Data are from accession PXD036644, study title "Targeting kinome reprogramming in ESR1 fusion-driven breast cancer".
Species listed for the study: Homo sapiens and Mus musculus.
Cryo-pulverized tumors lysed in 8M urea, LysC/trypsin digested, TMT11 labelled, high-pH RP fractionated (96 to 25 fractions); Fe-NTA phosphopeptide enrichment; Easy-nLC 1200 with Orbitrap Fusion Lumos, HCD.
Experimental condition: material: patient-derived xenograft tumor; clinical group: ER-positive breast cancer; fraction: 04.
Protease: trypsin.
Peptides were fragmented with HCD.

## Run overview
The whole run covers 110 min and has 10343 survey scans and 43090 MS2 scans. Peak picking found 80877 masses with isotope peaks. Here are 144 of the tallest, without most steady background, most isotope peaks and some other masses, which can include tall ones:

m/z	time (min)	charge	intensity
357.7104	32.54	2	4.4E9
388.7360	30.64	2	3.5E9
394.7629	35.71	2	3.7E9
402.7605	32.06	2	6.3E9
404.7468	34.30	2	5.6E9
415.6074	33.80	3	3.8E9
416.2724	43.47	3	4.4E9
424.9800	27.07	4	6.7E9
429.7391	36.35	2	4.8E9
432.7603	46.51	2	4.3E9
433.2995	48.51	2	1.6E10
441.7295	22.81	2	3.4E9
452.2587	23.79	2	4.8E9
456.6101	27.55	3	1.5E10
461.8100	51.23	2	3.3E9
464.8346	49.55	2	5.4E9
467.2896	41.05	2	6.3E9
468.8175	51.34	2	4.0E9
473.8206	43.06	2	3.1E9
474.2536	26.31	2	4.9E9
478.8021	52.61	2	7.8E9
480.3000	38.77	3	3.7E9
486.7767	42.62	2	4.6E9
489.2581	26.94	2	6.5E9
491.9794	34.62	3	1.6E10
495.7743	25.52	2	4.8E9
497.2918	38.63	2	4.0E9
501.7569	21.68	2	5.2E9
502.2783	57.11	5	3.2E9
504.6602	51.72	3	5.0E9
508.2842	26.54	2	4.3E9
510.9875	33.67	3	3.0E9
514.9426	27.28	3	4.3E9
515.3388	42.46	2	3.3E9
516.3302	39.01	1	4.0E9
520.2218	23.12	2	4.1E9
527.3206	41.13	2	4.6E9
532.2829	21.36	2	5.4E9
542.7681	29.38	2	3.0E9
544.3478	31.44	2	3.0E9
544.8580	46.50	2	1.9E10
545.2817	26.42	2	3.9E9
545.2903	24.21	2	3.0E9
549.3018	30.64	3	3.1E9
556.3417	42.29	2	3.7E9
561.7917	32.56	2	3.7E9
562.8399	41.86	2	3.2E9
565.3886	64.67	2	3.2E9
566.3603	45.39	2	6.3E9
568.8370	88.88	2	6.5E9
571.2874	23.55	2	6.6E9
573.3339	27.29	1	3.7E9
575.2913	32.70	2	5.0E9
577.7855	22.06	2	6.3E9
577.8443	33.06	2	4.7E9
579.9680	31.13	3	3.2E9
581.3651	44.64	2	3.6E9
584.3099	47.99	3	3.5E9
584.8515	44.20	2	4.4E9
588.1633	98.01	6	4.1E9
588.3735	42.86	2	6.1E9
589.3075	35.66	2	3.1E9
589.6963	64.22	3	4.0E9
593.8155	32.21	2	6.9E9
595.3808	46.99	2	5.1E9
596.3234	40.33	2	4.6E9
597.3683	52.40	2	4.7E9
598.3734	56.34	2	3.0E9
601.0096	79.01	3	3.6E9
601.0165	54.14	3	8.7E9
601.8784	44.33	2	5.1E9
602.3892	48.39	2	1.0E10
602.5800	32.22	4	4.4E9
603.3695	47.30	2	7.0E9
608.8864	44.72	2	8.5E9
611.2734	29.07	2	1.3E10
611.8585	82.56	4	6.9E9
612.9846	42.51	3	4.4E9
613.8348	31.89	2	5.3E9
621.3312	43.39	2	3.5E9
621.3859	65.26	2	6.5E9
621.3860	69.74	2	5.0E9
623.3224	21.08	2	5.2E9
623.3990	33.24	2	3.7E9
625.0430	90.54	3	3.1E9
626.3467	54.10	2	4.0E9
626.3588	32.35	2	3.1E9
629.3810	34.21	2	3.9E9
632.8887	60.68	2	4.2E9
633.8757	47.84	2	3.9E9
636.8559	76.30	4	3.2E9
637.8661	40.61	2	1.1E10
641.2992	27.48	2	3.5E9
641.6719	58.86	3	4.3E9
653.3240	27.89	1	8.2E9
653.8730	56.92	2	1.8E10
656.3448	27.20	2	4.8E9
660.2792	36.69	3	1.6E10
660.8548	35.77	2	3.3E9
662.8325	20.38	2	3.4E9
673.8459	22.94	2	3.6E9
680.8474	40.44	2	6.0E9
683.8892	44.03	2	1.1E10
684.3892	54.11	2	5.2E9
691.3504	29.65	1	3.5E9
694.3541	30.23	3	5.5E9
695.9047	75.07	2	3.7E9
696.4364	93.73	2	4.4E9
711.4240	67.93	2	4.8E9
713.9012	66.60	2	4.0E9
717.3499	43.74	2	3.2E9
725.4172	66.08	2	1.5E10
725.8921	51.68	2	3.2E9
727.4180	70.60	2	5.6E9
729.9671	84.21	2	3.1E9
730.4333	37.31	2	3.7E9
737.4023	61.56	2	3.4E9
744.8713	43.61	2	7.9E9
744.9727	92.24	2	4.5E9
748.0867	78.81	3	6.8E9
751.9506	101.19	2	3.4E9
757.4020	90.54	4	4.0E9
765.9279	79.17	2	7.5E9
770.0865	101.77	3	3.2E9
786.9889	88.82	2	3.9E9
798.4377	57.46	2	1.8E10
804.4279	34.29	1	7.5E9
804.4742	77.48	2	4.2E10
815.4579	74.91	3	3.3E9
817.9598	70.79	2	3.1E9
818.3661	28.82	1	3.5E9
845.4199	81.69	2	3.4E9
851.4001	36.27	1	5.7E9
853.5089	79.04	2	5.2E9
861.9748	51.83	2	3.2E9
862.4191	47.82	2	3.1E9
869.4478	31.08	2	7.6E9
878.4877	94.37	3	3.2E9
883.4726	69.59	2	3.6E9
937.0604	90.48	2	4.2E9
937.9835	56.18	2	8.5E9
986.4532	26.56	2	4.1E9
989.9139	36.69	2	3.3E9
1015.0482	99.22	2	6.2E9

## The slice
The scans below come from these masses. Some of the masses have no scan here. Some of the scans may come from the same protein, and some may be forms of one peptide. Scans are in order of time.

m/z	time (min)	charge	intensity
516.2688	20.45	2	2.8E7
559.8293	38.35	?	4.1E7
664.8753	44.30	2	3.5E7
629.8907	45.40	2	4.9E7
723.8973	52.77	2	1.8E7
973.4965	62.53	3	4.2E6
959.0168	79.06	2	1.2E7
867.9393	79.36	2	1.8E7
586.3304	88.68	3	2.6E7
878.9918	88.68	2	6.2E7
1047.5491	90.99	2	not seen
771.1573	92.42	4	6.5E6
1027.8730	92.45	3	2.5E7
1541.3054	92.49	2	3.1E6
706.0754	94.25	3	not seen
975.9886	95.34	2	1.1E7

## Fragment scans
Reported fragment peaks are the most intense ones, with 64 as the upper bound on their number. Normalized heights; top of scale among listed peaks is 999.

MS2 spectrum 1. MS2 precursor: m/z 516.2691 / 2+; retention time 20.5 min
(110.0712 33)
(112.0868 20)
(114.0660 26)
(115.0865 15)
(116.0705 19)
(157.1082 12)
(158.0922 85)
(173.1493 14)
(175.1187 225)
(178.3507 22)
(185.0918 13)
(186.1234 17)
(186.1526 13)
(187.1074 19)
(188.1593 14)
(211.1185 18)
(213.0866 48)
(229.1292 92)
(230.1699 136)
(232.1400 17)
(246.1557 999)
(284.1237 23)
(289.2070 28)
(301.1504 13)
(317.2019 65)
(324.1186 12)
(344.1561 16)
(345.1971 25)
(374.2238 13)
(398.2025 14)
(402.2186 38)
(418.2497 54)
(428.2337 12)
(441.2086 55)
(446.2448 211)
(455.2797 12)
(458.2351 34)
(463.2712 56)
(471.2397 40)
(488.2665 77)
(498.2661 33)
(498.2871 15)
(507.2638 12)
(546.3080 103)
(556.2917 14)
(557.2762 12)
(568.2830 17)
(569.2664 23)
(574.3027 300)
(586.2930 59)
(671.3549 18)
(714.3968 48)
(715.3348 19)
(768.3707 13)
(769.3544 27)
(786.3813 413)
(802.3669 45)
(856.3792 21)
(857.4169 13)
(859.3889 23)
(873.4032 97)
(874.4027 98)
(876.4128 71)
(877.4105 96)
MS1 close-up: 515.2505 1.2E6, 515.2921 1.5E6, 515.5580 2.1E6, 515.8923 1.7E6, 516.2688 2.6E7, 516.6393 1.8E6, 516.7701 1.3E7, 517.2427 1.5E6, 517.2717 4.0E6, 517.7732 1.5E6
Ranked matches:
#1 (tmt)-SEQPDAR (0.90)
Fragment ions:
  246.1557 y2
  786.3813 b5
  574.3027 b3
  175.1187 y1
  446.2448 b2
  230.1699 whole tag
  546.3080 a3
  229.1292 y2-17
  158.0922 y1-17
  317.2019 b1
  586.2930 y5
  441.2086 y4-17
  418.2497 a2
  213.0866 internal-PD
  458.2351 y4
  289.2070 a1
  769.3544 b5-17
  284.1237 internal-PDA
  569.2664 y5-17
  112.0868 imm. R-17
  715.3348 y6
  671.3549 b4
  568.2830 y5-18
  344.1561 y3-17
  556.2917 b3-18
  768.3707 b5-18
  185.0918 internal-PD-28
  857.4169 b6
  428.2337 b2-18
  507.2638 precursor-18^2
  157.1082 y1-18
  557.2762 b3-17

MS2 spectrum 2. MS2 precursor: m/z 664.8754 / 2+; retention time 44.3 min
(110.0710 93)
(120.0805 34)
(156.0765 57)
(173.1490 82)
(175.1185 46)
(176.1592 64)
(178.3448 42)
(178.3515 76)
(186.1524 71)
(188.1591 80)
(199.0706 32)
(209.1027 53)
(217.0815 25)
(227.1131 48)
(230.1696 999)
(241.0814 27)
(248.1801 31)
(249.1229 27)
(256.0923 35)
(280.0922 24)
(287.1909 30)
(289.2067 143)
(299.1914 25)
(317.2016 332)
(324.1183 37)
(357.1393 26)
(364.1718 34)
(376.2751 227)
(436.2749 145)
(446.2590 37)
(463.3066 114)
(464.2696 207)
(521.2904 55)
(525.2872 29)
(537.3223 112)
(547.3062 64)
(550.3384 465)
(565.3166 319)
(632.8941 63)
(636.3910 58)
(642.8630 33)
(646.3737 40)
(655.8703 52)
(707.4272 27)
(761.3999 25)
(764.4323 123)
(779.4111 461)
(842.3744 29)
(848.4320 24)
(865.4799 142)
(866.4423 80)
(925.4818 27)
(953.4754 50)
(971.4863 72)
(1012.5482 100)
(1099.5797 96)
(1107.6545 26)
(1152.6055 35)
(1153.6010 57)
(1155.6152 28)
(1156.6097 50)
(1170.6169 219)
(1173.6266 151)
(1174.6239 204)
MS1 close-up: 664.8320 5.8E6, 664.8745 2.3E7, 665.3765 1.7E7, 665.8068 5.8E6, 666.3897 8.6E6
Ranked matches:
#1 (tmt)-SFTVDSSK(tmt) (0.99)
Fragment ions:
  230.1696 whole tag
  550.3384 y3
  779.4111 b5
  317.2016 b1
  565.3166 b3
  376.2751 y1
  464.2696 b2
  436.2749 a2
  289.2067 a1
  865.4799 y6
  764.4323 y5
  463.3066 y2
  537.3223 a3
  1012.5482 y7
  866.4423 b6
  547.3062 b3-18
  655.8703 precursor-18^2
  953.4754 b7
  646.3737 b4-18
  446.2590 b2-18
  120.0805 imm. F
  249.1229 internal-FT
  925.4818 a7
  761.3999 b5-18
  848.4320 b6-18

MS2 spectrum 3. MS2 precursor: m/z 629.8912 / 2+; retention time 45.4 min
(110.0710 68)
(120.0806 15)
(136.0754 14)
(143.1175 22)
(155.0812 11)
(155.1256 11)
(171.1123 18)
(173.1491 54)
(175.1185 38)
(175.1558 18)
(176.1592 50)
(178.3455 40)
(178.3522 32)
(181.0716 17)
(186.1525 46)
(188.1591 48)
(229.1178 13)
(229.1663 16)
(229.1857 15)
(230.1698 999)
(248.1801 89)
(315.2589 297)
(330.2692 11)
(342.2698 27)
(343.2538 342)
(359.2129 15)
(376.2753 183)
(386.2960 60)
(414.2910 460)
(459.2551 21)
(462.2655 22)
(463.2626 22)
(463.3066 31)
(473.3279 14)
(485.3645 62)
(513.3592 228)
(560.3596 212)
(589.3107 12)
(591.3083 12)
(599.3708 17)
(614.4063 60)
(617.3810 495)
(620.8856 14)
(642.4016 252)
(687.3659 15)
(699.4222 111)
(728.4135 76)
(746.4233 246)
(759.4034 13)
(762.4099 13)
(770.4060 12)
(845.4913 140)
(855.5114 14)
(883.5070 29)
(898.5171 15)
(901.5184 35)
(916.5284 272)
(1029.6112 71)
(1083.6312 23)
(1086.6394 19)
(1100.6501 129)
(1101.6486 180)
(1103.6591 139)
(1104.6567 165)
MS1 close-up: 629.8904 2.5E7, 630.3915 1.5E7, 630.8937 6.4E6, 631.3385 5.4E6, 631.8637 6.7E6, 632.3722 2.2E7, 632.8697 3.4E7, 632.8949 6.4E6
Ranked matches:
#1 (tmt)-IAVEGPSK(tmt) (0.50)
#2 (tmt)-LAVEGPSK(tmt) (0.50)
Fragment ions for the leading candidate:
  230.1698 whole tag
  617.3810 y4
  414.2910 b2
  343.2538 b1
  315.2589 a1
  916.5284 y7
  642.4016 b4
  746.4233 y5
  513.3592 b3
  560.3596 y3
  376.2753 y1
  845.4913 y6
  699.4222 b5
  728.4135 y5-18
  485.3645 a3
  386.2960 a2
  614.4063 a4
  463.3066 y2
  883.5070 b7
  143.1175 internal-AV-28
  171.1123 internal-AV
  599.3708 y4-18
  898.5171 y7-18
  620.8856 precursor-18^2
  855.5114 a7
  229.1178 internal-VE
  155.0812 internal-GP

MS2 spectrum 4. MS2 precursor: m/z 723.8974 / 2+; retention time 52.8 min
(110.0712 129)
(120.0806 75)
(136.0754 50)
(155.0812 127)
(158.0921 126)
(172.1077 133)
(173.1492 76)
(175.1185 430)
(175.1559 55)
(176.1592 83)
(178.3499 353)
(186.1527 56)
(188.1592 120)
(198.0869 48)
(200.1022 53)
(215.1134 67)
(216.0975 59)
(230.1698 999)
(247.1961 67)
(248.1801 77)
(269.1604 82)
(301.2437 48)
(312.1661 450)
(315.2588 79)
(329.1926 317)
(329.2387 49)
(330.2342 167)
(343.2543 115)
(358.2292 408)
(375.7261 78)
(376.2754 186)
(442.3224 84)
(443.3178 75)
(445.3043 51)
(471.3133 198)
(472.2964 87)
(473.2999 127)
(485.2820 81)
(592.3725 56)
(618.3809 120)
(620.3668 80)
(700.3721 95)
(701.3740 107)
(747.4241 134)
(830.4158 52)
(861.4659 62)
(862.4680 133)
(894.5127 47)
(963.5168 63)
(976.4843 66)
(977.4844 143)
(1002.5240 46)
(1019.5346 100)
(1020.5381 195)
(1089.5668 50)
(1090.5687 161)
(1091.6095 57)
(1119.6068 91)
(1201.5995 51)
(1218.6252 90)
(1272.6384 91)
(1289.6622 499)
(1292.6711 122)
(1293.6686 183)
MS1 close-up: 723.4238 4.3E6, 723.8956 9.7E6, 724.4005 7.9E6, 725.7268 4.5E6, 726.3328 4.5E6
Ranked matches:
#1 (tmt)-QLFENTGVPGR (0.99)
Fragment ions:
  230.1698 whole tag
  312.1661 y3-17
  175.1185 y1
  358.2292 b1
  329.1926 y3
  471.3133 b2
  330.2342 a1
  747.4241 b4
  158.0921 y1-17
  618.3809 b3
  1019.5346 b7
  700.3721 y7
  485.2820 y5
  120.0806 imm. F
  443.3178 a2
  215.1134 y2-17
  976.4843 y9
  861.4659 b5
  1089.5668 y10

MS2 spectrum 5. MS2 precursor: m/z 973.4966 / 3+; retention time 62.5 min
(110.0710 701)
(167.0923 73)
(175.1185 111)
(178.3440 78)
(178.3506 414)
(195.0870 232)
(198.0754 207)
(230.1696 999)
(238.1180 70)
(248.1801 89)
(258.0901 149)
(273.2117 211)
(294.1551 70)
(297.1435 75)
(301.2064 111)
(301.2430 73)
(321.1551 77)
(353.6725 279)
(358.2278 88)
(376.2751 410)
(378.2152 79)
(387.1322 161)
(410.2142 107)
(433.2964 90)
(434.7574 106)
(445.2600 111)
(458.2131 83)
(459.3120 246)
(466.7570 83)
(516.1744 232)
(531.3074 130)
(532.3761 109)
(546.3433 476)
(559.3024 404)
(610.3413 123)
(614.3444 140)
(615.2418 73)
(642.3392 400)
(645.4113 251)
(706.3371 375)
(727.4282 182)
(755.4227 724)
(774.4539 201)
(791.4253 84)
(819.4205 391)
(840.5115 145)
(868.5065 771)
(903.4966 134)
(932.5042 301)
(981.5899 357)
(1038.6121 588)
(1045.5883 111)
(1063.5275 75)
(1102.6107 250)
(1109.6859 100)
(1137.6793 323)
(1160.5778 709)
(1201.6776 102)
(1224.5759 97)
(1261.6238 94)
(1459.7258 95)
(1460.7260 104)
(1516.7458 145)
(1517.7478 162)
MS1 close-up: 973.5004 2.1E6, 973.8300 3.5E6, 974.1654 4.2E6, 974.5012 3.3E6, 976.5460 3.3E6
Ranked matches:
#1 (tmt)-AGSNM(ox)LLIGVHGPTTPC(cam)EEVSM(ox)K(tmt) (0.99)
Fragment ions:
  230.1696 whole tag
  868.5065 b7-64
  755.4227 b6-64
  1160.5778 y8-64
  110.0710 imm. H
  1038.6121 b9-64
  546.3433 y3-64
  376.2751 y1
  559.3024 b4
  642.3392 b5-64
  819.4205 b6
  706.3371 b5
  981.5899 b8-64
  1137.6793 b10-64
  932.5042 b7
  645.4113 y4-64
  1102.6107 b9
  459.3120 y2-64
  516.1744 internal-PC(cam)EE
  273.2117 a1
  774.4539 y5-64
  1517.7478 y12-64 M+1
  387.1322 internal-PC(cam)E
  1516.7458 y12-64
  903.4966 y6-64
  531.3074 a4
  610.3413 y3
  1045.5883 b8
  301.2064 b1
  445.2600 b3
  1460.7260 y11-64 M+1
  1201.6776 b10
  1224.5759 y8
  1459.7258 y11-64
  1261.6238 y9-64
  358.2278 b2
  791.4253 a6
  1063.5275 y7-64
  615.2418 internal-PC(cam)EEV
  294.1551 internal-GVH

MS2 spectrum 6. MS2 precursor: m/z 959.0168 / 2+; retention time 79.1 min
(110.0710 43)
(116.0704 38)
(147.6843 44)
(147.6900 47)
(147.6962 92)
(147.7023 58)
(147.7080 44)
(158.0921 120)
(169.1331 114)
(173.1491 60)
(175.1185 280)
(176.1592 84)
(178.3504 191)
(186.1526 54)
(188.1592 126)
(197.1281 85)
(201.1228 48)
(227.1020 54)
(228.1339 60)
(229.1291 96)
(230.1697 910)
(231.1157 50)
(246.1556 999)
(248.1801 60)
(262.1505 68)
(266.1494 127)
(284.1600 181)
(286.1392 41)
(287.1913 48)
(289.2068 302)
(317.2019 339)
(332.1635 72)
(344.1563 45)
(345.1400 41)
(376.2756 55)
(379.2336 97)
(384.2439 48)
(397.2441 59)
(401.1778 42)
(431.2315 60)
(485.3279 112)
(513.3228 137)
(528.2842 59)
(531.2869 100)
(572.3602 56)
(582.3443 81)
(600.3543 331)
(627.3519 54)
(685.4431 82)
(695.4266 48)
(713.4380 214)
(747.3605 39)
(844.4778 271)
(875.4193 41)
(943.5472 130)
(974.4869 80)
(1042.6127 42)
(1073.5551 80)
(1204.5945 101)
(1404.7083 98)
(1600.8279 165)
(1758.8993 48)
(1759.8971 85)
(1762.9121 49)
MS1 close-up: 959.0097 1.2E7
Ranked matches:
#1 (tmt)-SPVSIMVVQSEIGDAR (0.99)
Fragment ions:
  246.1556 y2
  230.1697 whole tag
  317.2019 b1
  600.3543 b4
  289.2068 a1
  175.1185 y1
  844.4778 b6
  713.4380 b5
  284.1600 internal-PVS
  1600.8279 y15
  513.3228 b3
  943.5472 b7
  266.1494 internal-PVS-18
  158.0921 y1-17
  169.1331 internal-PV-28
  485.3279 a3
  1204.5945 y11
  531.2869 y5
  1404.7083 y13
  229.1291 y2-17
  197.1281 internal-PV
  685.4431 a5
  582.3443 b4-18
  974.4869 y9
  1073.5551 y10
  332.1635 internal-SIM
  228.1339 internal-VQ
  431.2315 internal-VSIM
  397.2441 internal-PVSI
  528.2842 internal-PVSIM
  572.3602 a4
  627.3519 internal-PVSIMV
  231.1157 internal-MV
  695.4266 b5-18
  201.1228 internal-SI
  344.1563 y3-17
  401.1778 y4-17
  1042.6127 b8
  345.1400 internal-QSE
  286.1392 internal-IGD
  875.4193 y8
  747.3605 y7

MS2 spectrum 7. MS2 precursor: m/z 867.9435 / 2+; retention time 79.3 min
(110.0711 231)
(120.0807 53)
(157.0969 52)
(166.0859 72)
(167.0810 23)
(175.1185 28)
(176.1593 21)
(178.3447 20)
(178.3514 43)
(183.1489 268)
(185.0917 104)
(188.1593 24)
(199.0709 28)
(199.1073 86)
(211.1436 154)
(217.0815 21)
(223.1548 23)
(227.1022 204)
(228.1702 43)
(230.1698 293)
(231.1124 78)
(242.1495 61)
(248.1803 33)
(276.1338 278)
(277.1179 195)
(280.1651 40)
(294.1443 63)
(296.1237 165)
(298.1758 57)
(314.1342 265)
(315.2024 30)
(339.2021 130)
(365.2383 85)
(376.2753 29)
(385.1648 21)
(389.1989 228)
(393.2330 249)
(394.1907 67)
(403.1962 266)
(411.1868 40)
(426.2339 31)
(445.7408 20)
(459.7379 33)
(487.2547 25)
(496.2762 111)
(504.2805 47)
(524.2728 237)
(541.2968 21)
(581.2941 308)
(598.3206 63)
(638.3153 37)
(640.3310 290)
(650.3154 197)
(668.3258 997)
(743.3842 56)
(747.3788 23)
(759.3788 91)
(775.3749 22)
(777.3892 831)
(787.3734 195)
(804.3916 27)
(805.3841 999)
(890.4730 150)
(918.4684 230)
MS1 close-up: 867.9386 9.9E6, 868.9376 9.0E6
Ranked matches:
#1 (tmt)-YMGSHIPESPLQF (0.90)
Fragment ions:
  805.3841 b5
  668.3258 b4
  777.3892 a5
  581.2941 b3
  230.1698 whole tag
  640.3310 a4
  276.1338 y2-18
  183.1489 internal-IP-28
  314.1342 internal-PES
  393.2330 b1
  524.2728 b2
  110.0711 imm. H
  918.4684 b6
  227.1022 internal-PE
  650.3154 b4-18
  277.1179 y2-17
  787.3734 b5-18
  296.1237 internal-PES-18
  211.1436 internal-IP
  890.4730 a6
  339.2021 internal-PLQ
  496.2762 a2
  185.0917 internal-SP
  199.1073 internal-PE-28
  365.2383 a1
  166.0859 y1
  294.1443 y2
  242.1495 internal-LQ
  298.1758 internal-SPL
  120.0807 imm. F
  157.0969 internal-SP-28
  504.2805 y4
  411.1868 internal-PESP
  280.1651 internal-SPL-18
  459.7379 b6^2
  426.2339 internal-SPLQ
  199.0709 internal-ES-18
  487.2547 y4-17
  167.0810 internal-SP-18
  217.0815 internal-ES

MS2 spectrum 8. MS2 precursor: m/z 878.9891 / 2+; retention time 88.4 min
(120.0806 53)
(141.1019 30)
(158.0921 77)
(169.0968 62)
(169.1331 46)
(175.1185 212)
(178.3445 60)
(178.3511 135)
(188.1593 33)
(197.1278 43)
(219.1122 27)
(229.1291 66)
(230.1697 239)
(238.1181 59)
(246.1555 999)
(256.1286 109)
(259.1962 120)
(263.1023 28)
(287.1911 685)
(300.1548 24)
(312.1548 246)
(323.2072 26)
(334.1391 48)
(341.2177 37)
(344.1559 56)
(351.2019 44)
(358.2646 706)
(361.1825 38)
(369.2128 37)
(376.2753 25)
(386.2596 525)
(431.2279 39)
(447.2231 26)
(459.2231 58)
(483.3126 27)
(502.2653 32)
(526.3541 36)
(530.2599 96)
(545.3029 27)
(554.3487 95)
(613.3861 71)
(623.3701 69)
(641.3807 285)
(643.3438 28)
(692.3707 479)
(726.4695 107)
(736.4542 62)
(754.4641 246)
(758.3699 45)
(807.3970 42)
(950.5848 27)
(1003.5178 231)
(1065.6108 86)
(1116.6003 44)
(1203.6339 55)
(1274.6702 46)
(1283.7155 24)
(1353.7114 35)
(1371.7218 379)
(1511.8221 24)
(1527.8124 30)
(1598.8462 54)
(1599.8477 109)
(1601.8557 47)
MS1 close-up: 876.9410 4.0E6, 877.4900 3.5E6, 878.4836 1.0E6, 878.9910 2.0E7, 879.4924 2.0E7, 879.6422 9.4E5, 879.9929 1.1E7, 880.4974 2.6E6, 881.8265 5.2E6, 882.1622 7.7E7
Ranked matches:
#1 (tmt)-GVPASLPVDFAIDAR (0.99)
Fragment ions:
  246.1555 y2
  358.2646 a2
  287.1911 b1
  386.2596 b2
  692.3707 y6
  1371.7218 y13
  641.3807 b5
  312.1548 internal-PVD
  754.4641 b6
  230.1697 whole tag
  1003.5178 y9
  175.1185 y1
  259.1962 a1
  256.1286 internal-PAS
  726.4695 a6
  530.2599 internal-PVDFA
  554.3487 b4
  1065.6108 b9
  158.0921 y1-17
  613.3861 a5
  623.3701 b5-18
  229.1291 y2-17
  736.4542 b6-18
  169.0968 internal-PA
  238.1181 internal-PAS-18
  459.2231 internal-PVDF
  344.1559 y3-17
  1203.6339 y11
  120.0806 imm. F
  334.1391 internal-DFA
  1274.6702 y12
  169.1331 internal-VP-28
  1116.6003 y10
  197.1278 internal-VP
  807.3970 y7
  361.1825 y3
  369.2128 internal-PASL
  526.3541 a4
  1353.7114 y13-18
  502.2653 y9^2
  141.1019 internal-PA-28
  643.3438 internal-PVDFAI
  263.1023 internal-DF
  950.5848 b8
  219.1122 internal-FA
  483.3126 b3
  545.3029 y5
  447.2231 internal-DFAI
  1283.7155 b11
  1511.8221 b13
  300.1548 internal-AID

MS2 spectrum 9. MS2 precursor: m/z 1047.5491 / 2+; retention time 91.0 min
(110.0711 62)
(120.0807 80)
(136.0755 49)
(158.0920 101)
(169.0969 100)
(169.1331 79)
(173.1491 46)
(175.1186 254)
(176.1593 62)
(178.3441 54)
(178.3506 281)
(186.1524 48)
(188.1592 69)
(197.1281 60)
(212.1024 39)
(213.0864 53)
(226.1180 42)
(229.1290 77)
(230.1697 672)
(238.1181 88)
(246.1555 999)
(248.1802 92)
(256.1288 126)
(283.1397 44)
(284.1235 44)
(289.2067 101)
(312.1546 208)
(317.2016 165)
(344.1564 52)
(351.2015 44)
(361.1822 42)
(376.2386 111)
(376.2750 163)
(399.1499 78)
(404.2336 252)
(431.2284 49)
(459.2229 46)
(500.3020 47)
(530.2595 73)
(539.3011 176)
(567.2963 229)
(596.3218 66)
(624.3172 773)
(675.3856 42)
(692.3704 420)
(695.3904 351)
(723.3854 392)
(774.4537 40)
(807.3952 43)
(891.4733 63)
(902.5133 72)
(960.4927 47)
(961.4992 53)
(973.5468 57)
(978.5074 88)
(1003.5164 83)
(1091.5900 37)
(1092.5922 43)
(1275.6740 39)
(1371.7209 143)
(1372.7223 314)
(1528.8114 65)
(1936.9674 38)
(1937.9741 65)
Relative to scan 8, the neutral mass is about 337.12 Da heavier. Recurring here: scan 8's y1, y2, y3, y6, y7, y9 and y13. Moved by the same mass: that scan's b1 to 624.3172 (b4 here), b2 to 723.3854 (b5 here), b4 to 891.4733 (b7 here), b5 to 978.5074 (b8 here), b6 to 1091.5900 (b9 here).
Ranked matches:
#1 (tmt)-SSYGVPASLPVDFAIDAR (0.99)
Fragment ions:
  246.1555 y2
  624.3172 b4
  230.1697 whole tag
  692.3704 y6
  723.3854 b5
  695.3904 a5
  175.1186 y1
  404.2336 b2
  567.2963 b3
  312.1546 internal-PVD
  539.3011 a3
  317.2016 b1
  1371.7209 y13
  256.1288 internal-PAS
  376.2386 a2
  158.0920 y1-17
  289.2067 a1
  169.0969 internal-PA
  238.1181 internal-PAS-18
  978.5074 b8
  1003.5164 y9
  120.0807 imm. F
  169.1331 internal-VP-28
  229.1290 y2-17
  530.2595 internal-PVDFA
  596.3218 a4
  891.4733 b7
  197.1281 internal-VP
  961.4992 b8-18 M+1
  344.1564 y3-17
  136.0755 imm. Y
  960.4927 b8-18
  459.2229 internal-PVDF
  807.3952 y7
  1092.5922 b9 M+1
  361.1822 y3
  1091.5900 b9

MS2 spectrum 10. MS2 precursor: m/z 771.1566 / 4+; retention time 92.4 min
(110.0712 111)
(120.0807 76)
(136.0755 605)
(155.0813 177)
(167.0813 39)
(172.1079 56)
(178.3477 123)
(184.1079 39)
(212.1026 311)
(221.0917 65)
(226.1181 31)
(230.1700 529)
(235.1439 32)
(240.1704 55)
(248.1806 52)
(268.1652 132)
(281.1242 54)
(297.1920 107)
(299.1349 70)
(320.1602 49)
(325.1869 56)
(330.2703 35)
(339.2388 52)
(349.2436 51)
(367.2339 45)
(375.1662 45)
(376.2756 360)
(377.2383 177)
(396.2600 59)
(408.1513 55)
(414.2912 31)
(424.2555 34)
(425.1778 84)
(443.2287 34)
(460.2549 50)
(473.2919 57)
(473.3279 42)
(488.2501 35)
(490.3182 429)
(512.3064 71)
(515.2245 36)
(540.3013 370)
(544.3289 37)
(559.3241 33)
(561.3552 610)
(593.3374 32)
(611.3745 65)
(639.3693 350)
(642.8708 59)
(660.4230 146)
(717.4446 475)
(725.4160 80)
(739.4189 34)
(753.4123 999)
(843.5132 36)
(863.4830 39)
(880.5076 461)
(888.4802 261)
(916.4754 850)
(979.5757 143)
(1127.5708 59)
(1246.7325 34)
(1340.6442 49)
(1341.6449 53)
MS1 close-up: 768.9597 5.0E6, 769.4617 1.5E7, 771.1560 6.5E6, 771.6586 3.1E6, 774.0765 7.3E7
Ranked matches:
#1 (tmt)-FYVNYPNSGSVSAYGPGLVYGVANK(tmt) (0.99)
Fragment ions:
  753.4123 b4
  916.4754 b5
  561.3552 y3
  136.0755 imm. Y
  230.1700 whole tag
  717.4446 y5
  880.5076 y6
  490.3182 y2
  540.3013 b2
  376.2756 y1
  639.3693 b3
  212.1026 internal-PN
  888.4802 a5
  155.0813 internal-GP
  377.2383 b1
  660.4230 y4
  979.5757 y7
  268.1652 internal-PGL
  725.4160 a4
  120.0807 imm. F
  512.3064 a2
  299.1349 internal-PNS
  611.3745 a3
  221.0917 internal-YG
  1127.5708 b7
  473.2919 y2-17
  325.1869 internal-GPGL
  281.1242 internal-PNS-18
  1341.6449 b10-18 M+1
  349.2436 a1
  1340.6442 b10-18
  320.1602 internal-VYG
  367.2339 internal-PGLV
  375.1662 internal-NYP
  863.4830 y6-17
  184.1079 internal-PN-28
  544.3289 y3-17
  1246.7325 y10

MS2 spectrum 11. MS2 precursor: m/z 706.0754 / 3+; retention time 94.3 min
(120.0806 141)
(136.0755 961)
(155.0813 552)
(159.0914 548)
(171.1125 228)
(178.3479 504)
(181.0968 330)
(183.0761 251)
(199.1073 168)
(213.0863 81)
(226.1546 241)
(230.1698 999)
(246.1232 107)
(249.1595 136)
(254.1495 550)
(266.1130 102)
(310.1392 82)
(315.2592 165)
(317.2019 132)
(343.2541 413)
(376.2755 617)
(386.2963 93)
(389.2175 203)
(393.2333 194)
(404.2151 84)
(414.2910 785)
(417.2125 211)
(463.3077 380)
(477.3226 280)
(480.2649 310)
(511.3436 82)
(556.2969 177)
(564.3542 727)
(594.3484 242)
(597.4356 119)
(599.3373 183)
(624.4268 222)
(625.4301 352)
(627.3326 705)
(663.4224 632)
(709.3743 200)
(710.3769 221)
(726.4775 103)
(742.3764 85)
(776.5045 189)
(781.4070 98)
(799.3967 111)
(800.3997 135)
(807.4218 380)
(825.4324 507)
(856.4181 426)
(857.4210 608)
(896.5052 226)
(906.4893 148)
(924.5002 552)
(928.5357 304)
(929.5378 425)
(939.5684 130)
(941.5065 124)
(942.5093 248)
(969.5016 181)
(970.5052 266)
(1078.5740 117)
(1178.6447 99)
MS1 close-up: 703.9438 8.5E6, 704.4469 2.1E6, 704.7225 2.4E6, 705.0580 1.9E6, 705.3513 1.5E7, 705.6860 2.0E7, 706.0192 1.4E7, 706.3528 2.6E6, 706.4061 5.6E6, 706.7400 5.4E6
Ranked matches:
#1 (tmt)-SYFPTVPGVYIVSTK(tmt) (0.99)
Fragment ions:
  230.1698 whole tag
  136.0755 imm. Y
  564.3542 y3
  627.3326 b3
  663.4224 y4
  376.2755 y1
  924.5002 b6
  254.1495 internal-VPG
  825.4324 b5
  807.4218 b5-18
  480.2649 b2
  477.3226 y2
  896.5052 a6
  417.2125 internal-PGVY
  776.5045 y5
  599.3373 a3
  906.4893 b6-18
  120.0806 imm. F
  317.2019 b1
  939.5684 y6
  1078.5740 b8

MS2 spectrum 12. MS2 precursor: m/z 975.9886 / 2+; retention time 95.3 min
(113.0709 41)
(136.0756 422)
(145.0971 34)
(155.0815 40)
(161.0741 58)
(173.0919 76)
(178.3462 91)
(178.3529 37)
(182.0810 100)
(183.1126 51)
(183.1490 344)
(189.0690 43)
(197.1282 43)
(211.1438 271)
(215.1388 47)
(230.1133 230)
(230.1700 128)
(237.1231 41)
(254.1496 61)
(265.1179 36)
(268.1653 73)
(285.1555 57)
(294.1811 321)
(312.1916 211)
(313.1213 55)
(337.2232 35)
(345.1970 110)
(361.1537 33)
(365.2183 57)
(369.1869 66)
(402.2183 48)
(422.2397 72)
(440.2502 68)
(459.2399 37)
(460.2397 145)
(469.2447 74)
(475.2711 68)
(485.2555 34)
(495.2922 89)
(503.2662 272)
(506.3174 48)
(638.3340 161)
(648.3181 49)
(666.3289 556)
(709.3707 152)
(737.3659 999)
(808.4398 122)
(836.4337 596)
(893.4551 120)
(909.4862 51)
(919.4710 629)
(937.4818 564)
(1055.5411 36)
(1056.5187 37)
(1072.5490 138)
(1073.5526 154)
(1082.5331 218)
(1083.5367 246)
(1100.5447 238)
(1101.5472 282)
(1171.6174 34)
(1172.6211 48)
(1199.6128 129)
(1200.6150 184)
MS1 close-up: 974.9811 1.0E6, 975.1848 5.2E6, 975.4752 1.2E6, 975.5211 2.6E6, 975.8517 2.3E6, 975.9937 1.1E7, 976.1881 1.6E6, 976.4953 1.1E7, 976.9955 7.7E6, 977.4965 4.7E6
Ranked matches:
#1 (tmt)-DGTYAVTYVPLTAGMY (0.99)
Fragment ions:
  737.3659 b5
  919.4710 b7-18
  836.4337 b6
  937.4818 b7
  666.3289 b4
  136.0756 imm. Y
  183.1490 internal-PL-28
  294.1811 internal-PLT-18
  1101.5472 b8 M+1
  503.2662 b3
  211.1438 internal-PL
  1083.5367 b8-18 M+1
  1100.5447 b8
  230.1133 internal-TAG
  1082.5331 b8-18
  312.1916 internal-PLT
  1200.6150 b9 M+1
  638.3340 a4
  1073.5526 a8 M+1
  709.3707 a5
  1072.5490 a8
  1199.6128 b9
  230.1700 whole tag
  808.4398 a6
  345.1970 b1
  182.0810 y1
  173.0919 internal-TA
  475.2711 a3
  440.2502 internal-PLTAG
  161.0741 internal-GM-28
  313.1213 y2
  909.4862 a7
  648.3181 b4-18
  402.2183 b2
  1172.6211 a9 M+1
  215.1388 internal-LT
  189.0690 internal-GM
  197.1282 internal-VP
  237.1231 internal-TY-28
  155.0815 internal-TA-18
  265.1179 internal-TY
  485.2555 b3-18
  1171.6174 a9
  145.0971 internal-TA-28
  361.1537 internal-TAGM

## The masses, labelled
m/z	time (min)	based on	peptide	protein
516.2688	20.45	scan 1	(tmt)-SEQPDAR	SIPA1L3
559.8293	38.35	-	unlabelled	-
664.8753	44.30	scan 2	(tmt)-SFTVDSSK(tmt)	FLNB
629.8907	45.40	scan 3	(tmt)-IAVEGPSK(tmt) (I or L uncertain)	FLNB (or a close relative)
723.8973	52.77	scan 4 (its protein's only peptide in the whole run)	(tmt)-QLFENTGVPGR	C8g (rests on one peptide)
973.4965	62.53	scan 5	(tmt)-AGSNM(ox)LLIGVHGPTTPC(cam)EEVSM(ox)K(tmt)	FLNB
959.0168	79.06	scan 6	(tmt)-SPVSIMVVQSEIGDAR	FLNB
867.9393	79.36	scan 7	(tmt)-YMGSHIPESPLQF	FLNB
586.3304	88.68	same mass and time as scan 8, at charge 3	(tmt)-GVPASLPVDFAIDAR	FLNB
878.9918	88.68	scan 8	(tmt)-GVPASLPVDFAIDAR	FLNB
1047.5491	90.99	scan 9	(tmt)-SSYGVPASLPVDFAIDAR	FLNB
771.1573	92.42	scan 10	(tmt)-FYVNYPNSGSVSAYGPGLVYGVANK(tmt)	FLNB
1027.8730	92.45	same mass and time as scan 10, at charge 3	(tmt)-FYVNYPNSGSVSAYGPGLVYGVANK(tmt)	FLNB
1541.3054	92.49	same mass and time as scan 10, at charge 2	(tmt)-FYVNYPNSGSVSAYGPGLVYGVANK(tmt)	FLNB
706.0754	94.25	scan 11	(tmt)-SYFPTVPGVYIVSTK(tmt)	FLNB
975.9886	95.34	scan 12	(tmt)-DGTYAVTYVPLTAGMY	FLNB

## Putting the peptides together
- Scans 2, 3, 5, 6, 7, 8, 9, 10, 11 and 12: 10 peptides of Filamin-B (FLNB, O75369, Homo sapiens). These scans cover residues 1187-1202, 1442-1449, 1528-1545, 1802-1838, 1988-2003, 2037-2044, 2060-2074 and 2540-2562 of its 2602 residues. 1 of the peptides could also come from a close relative.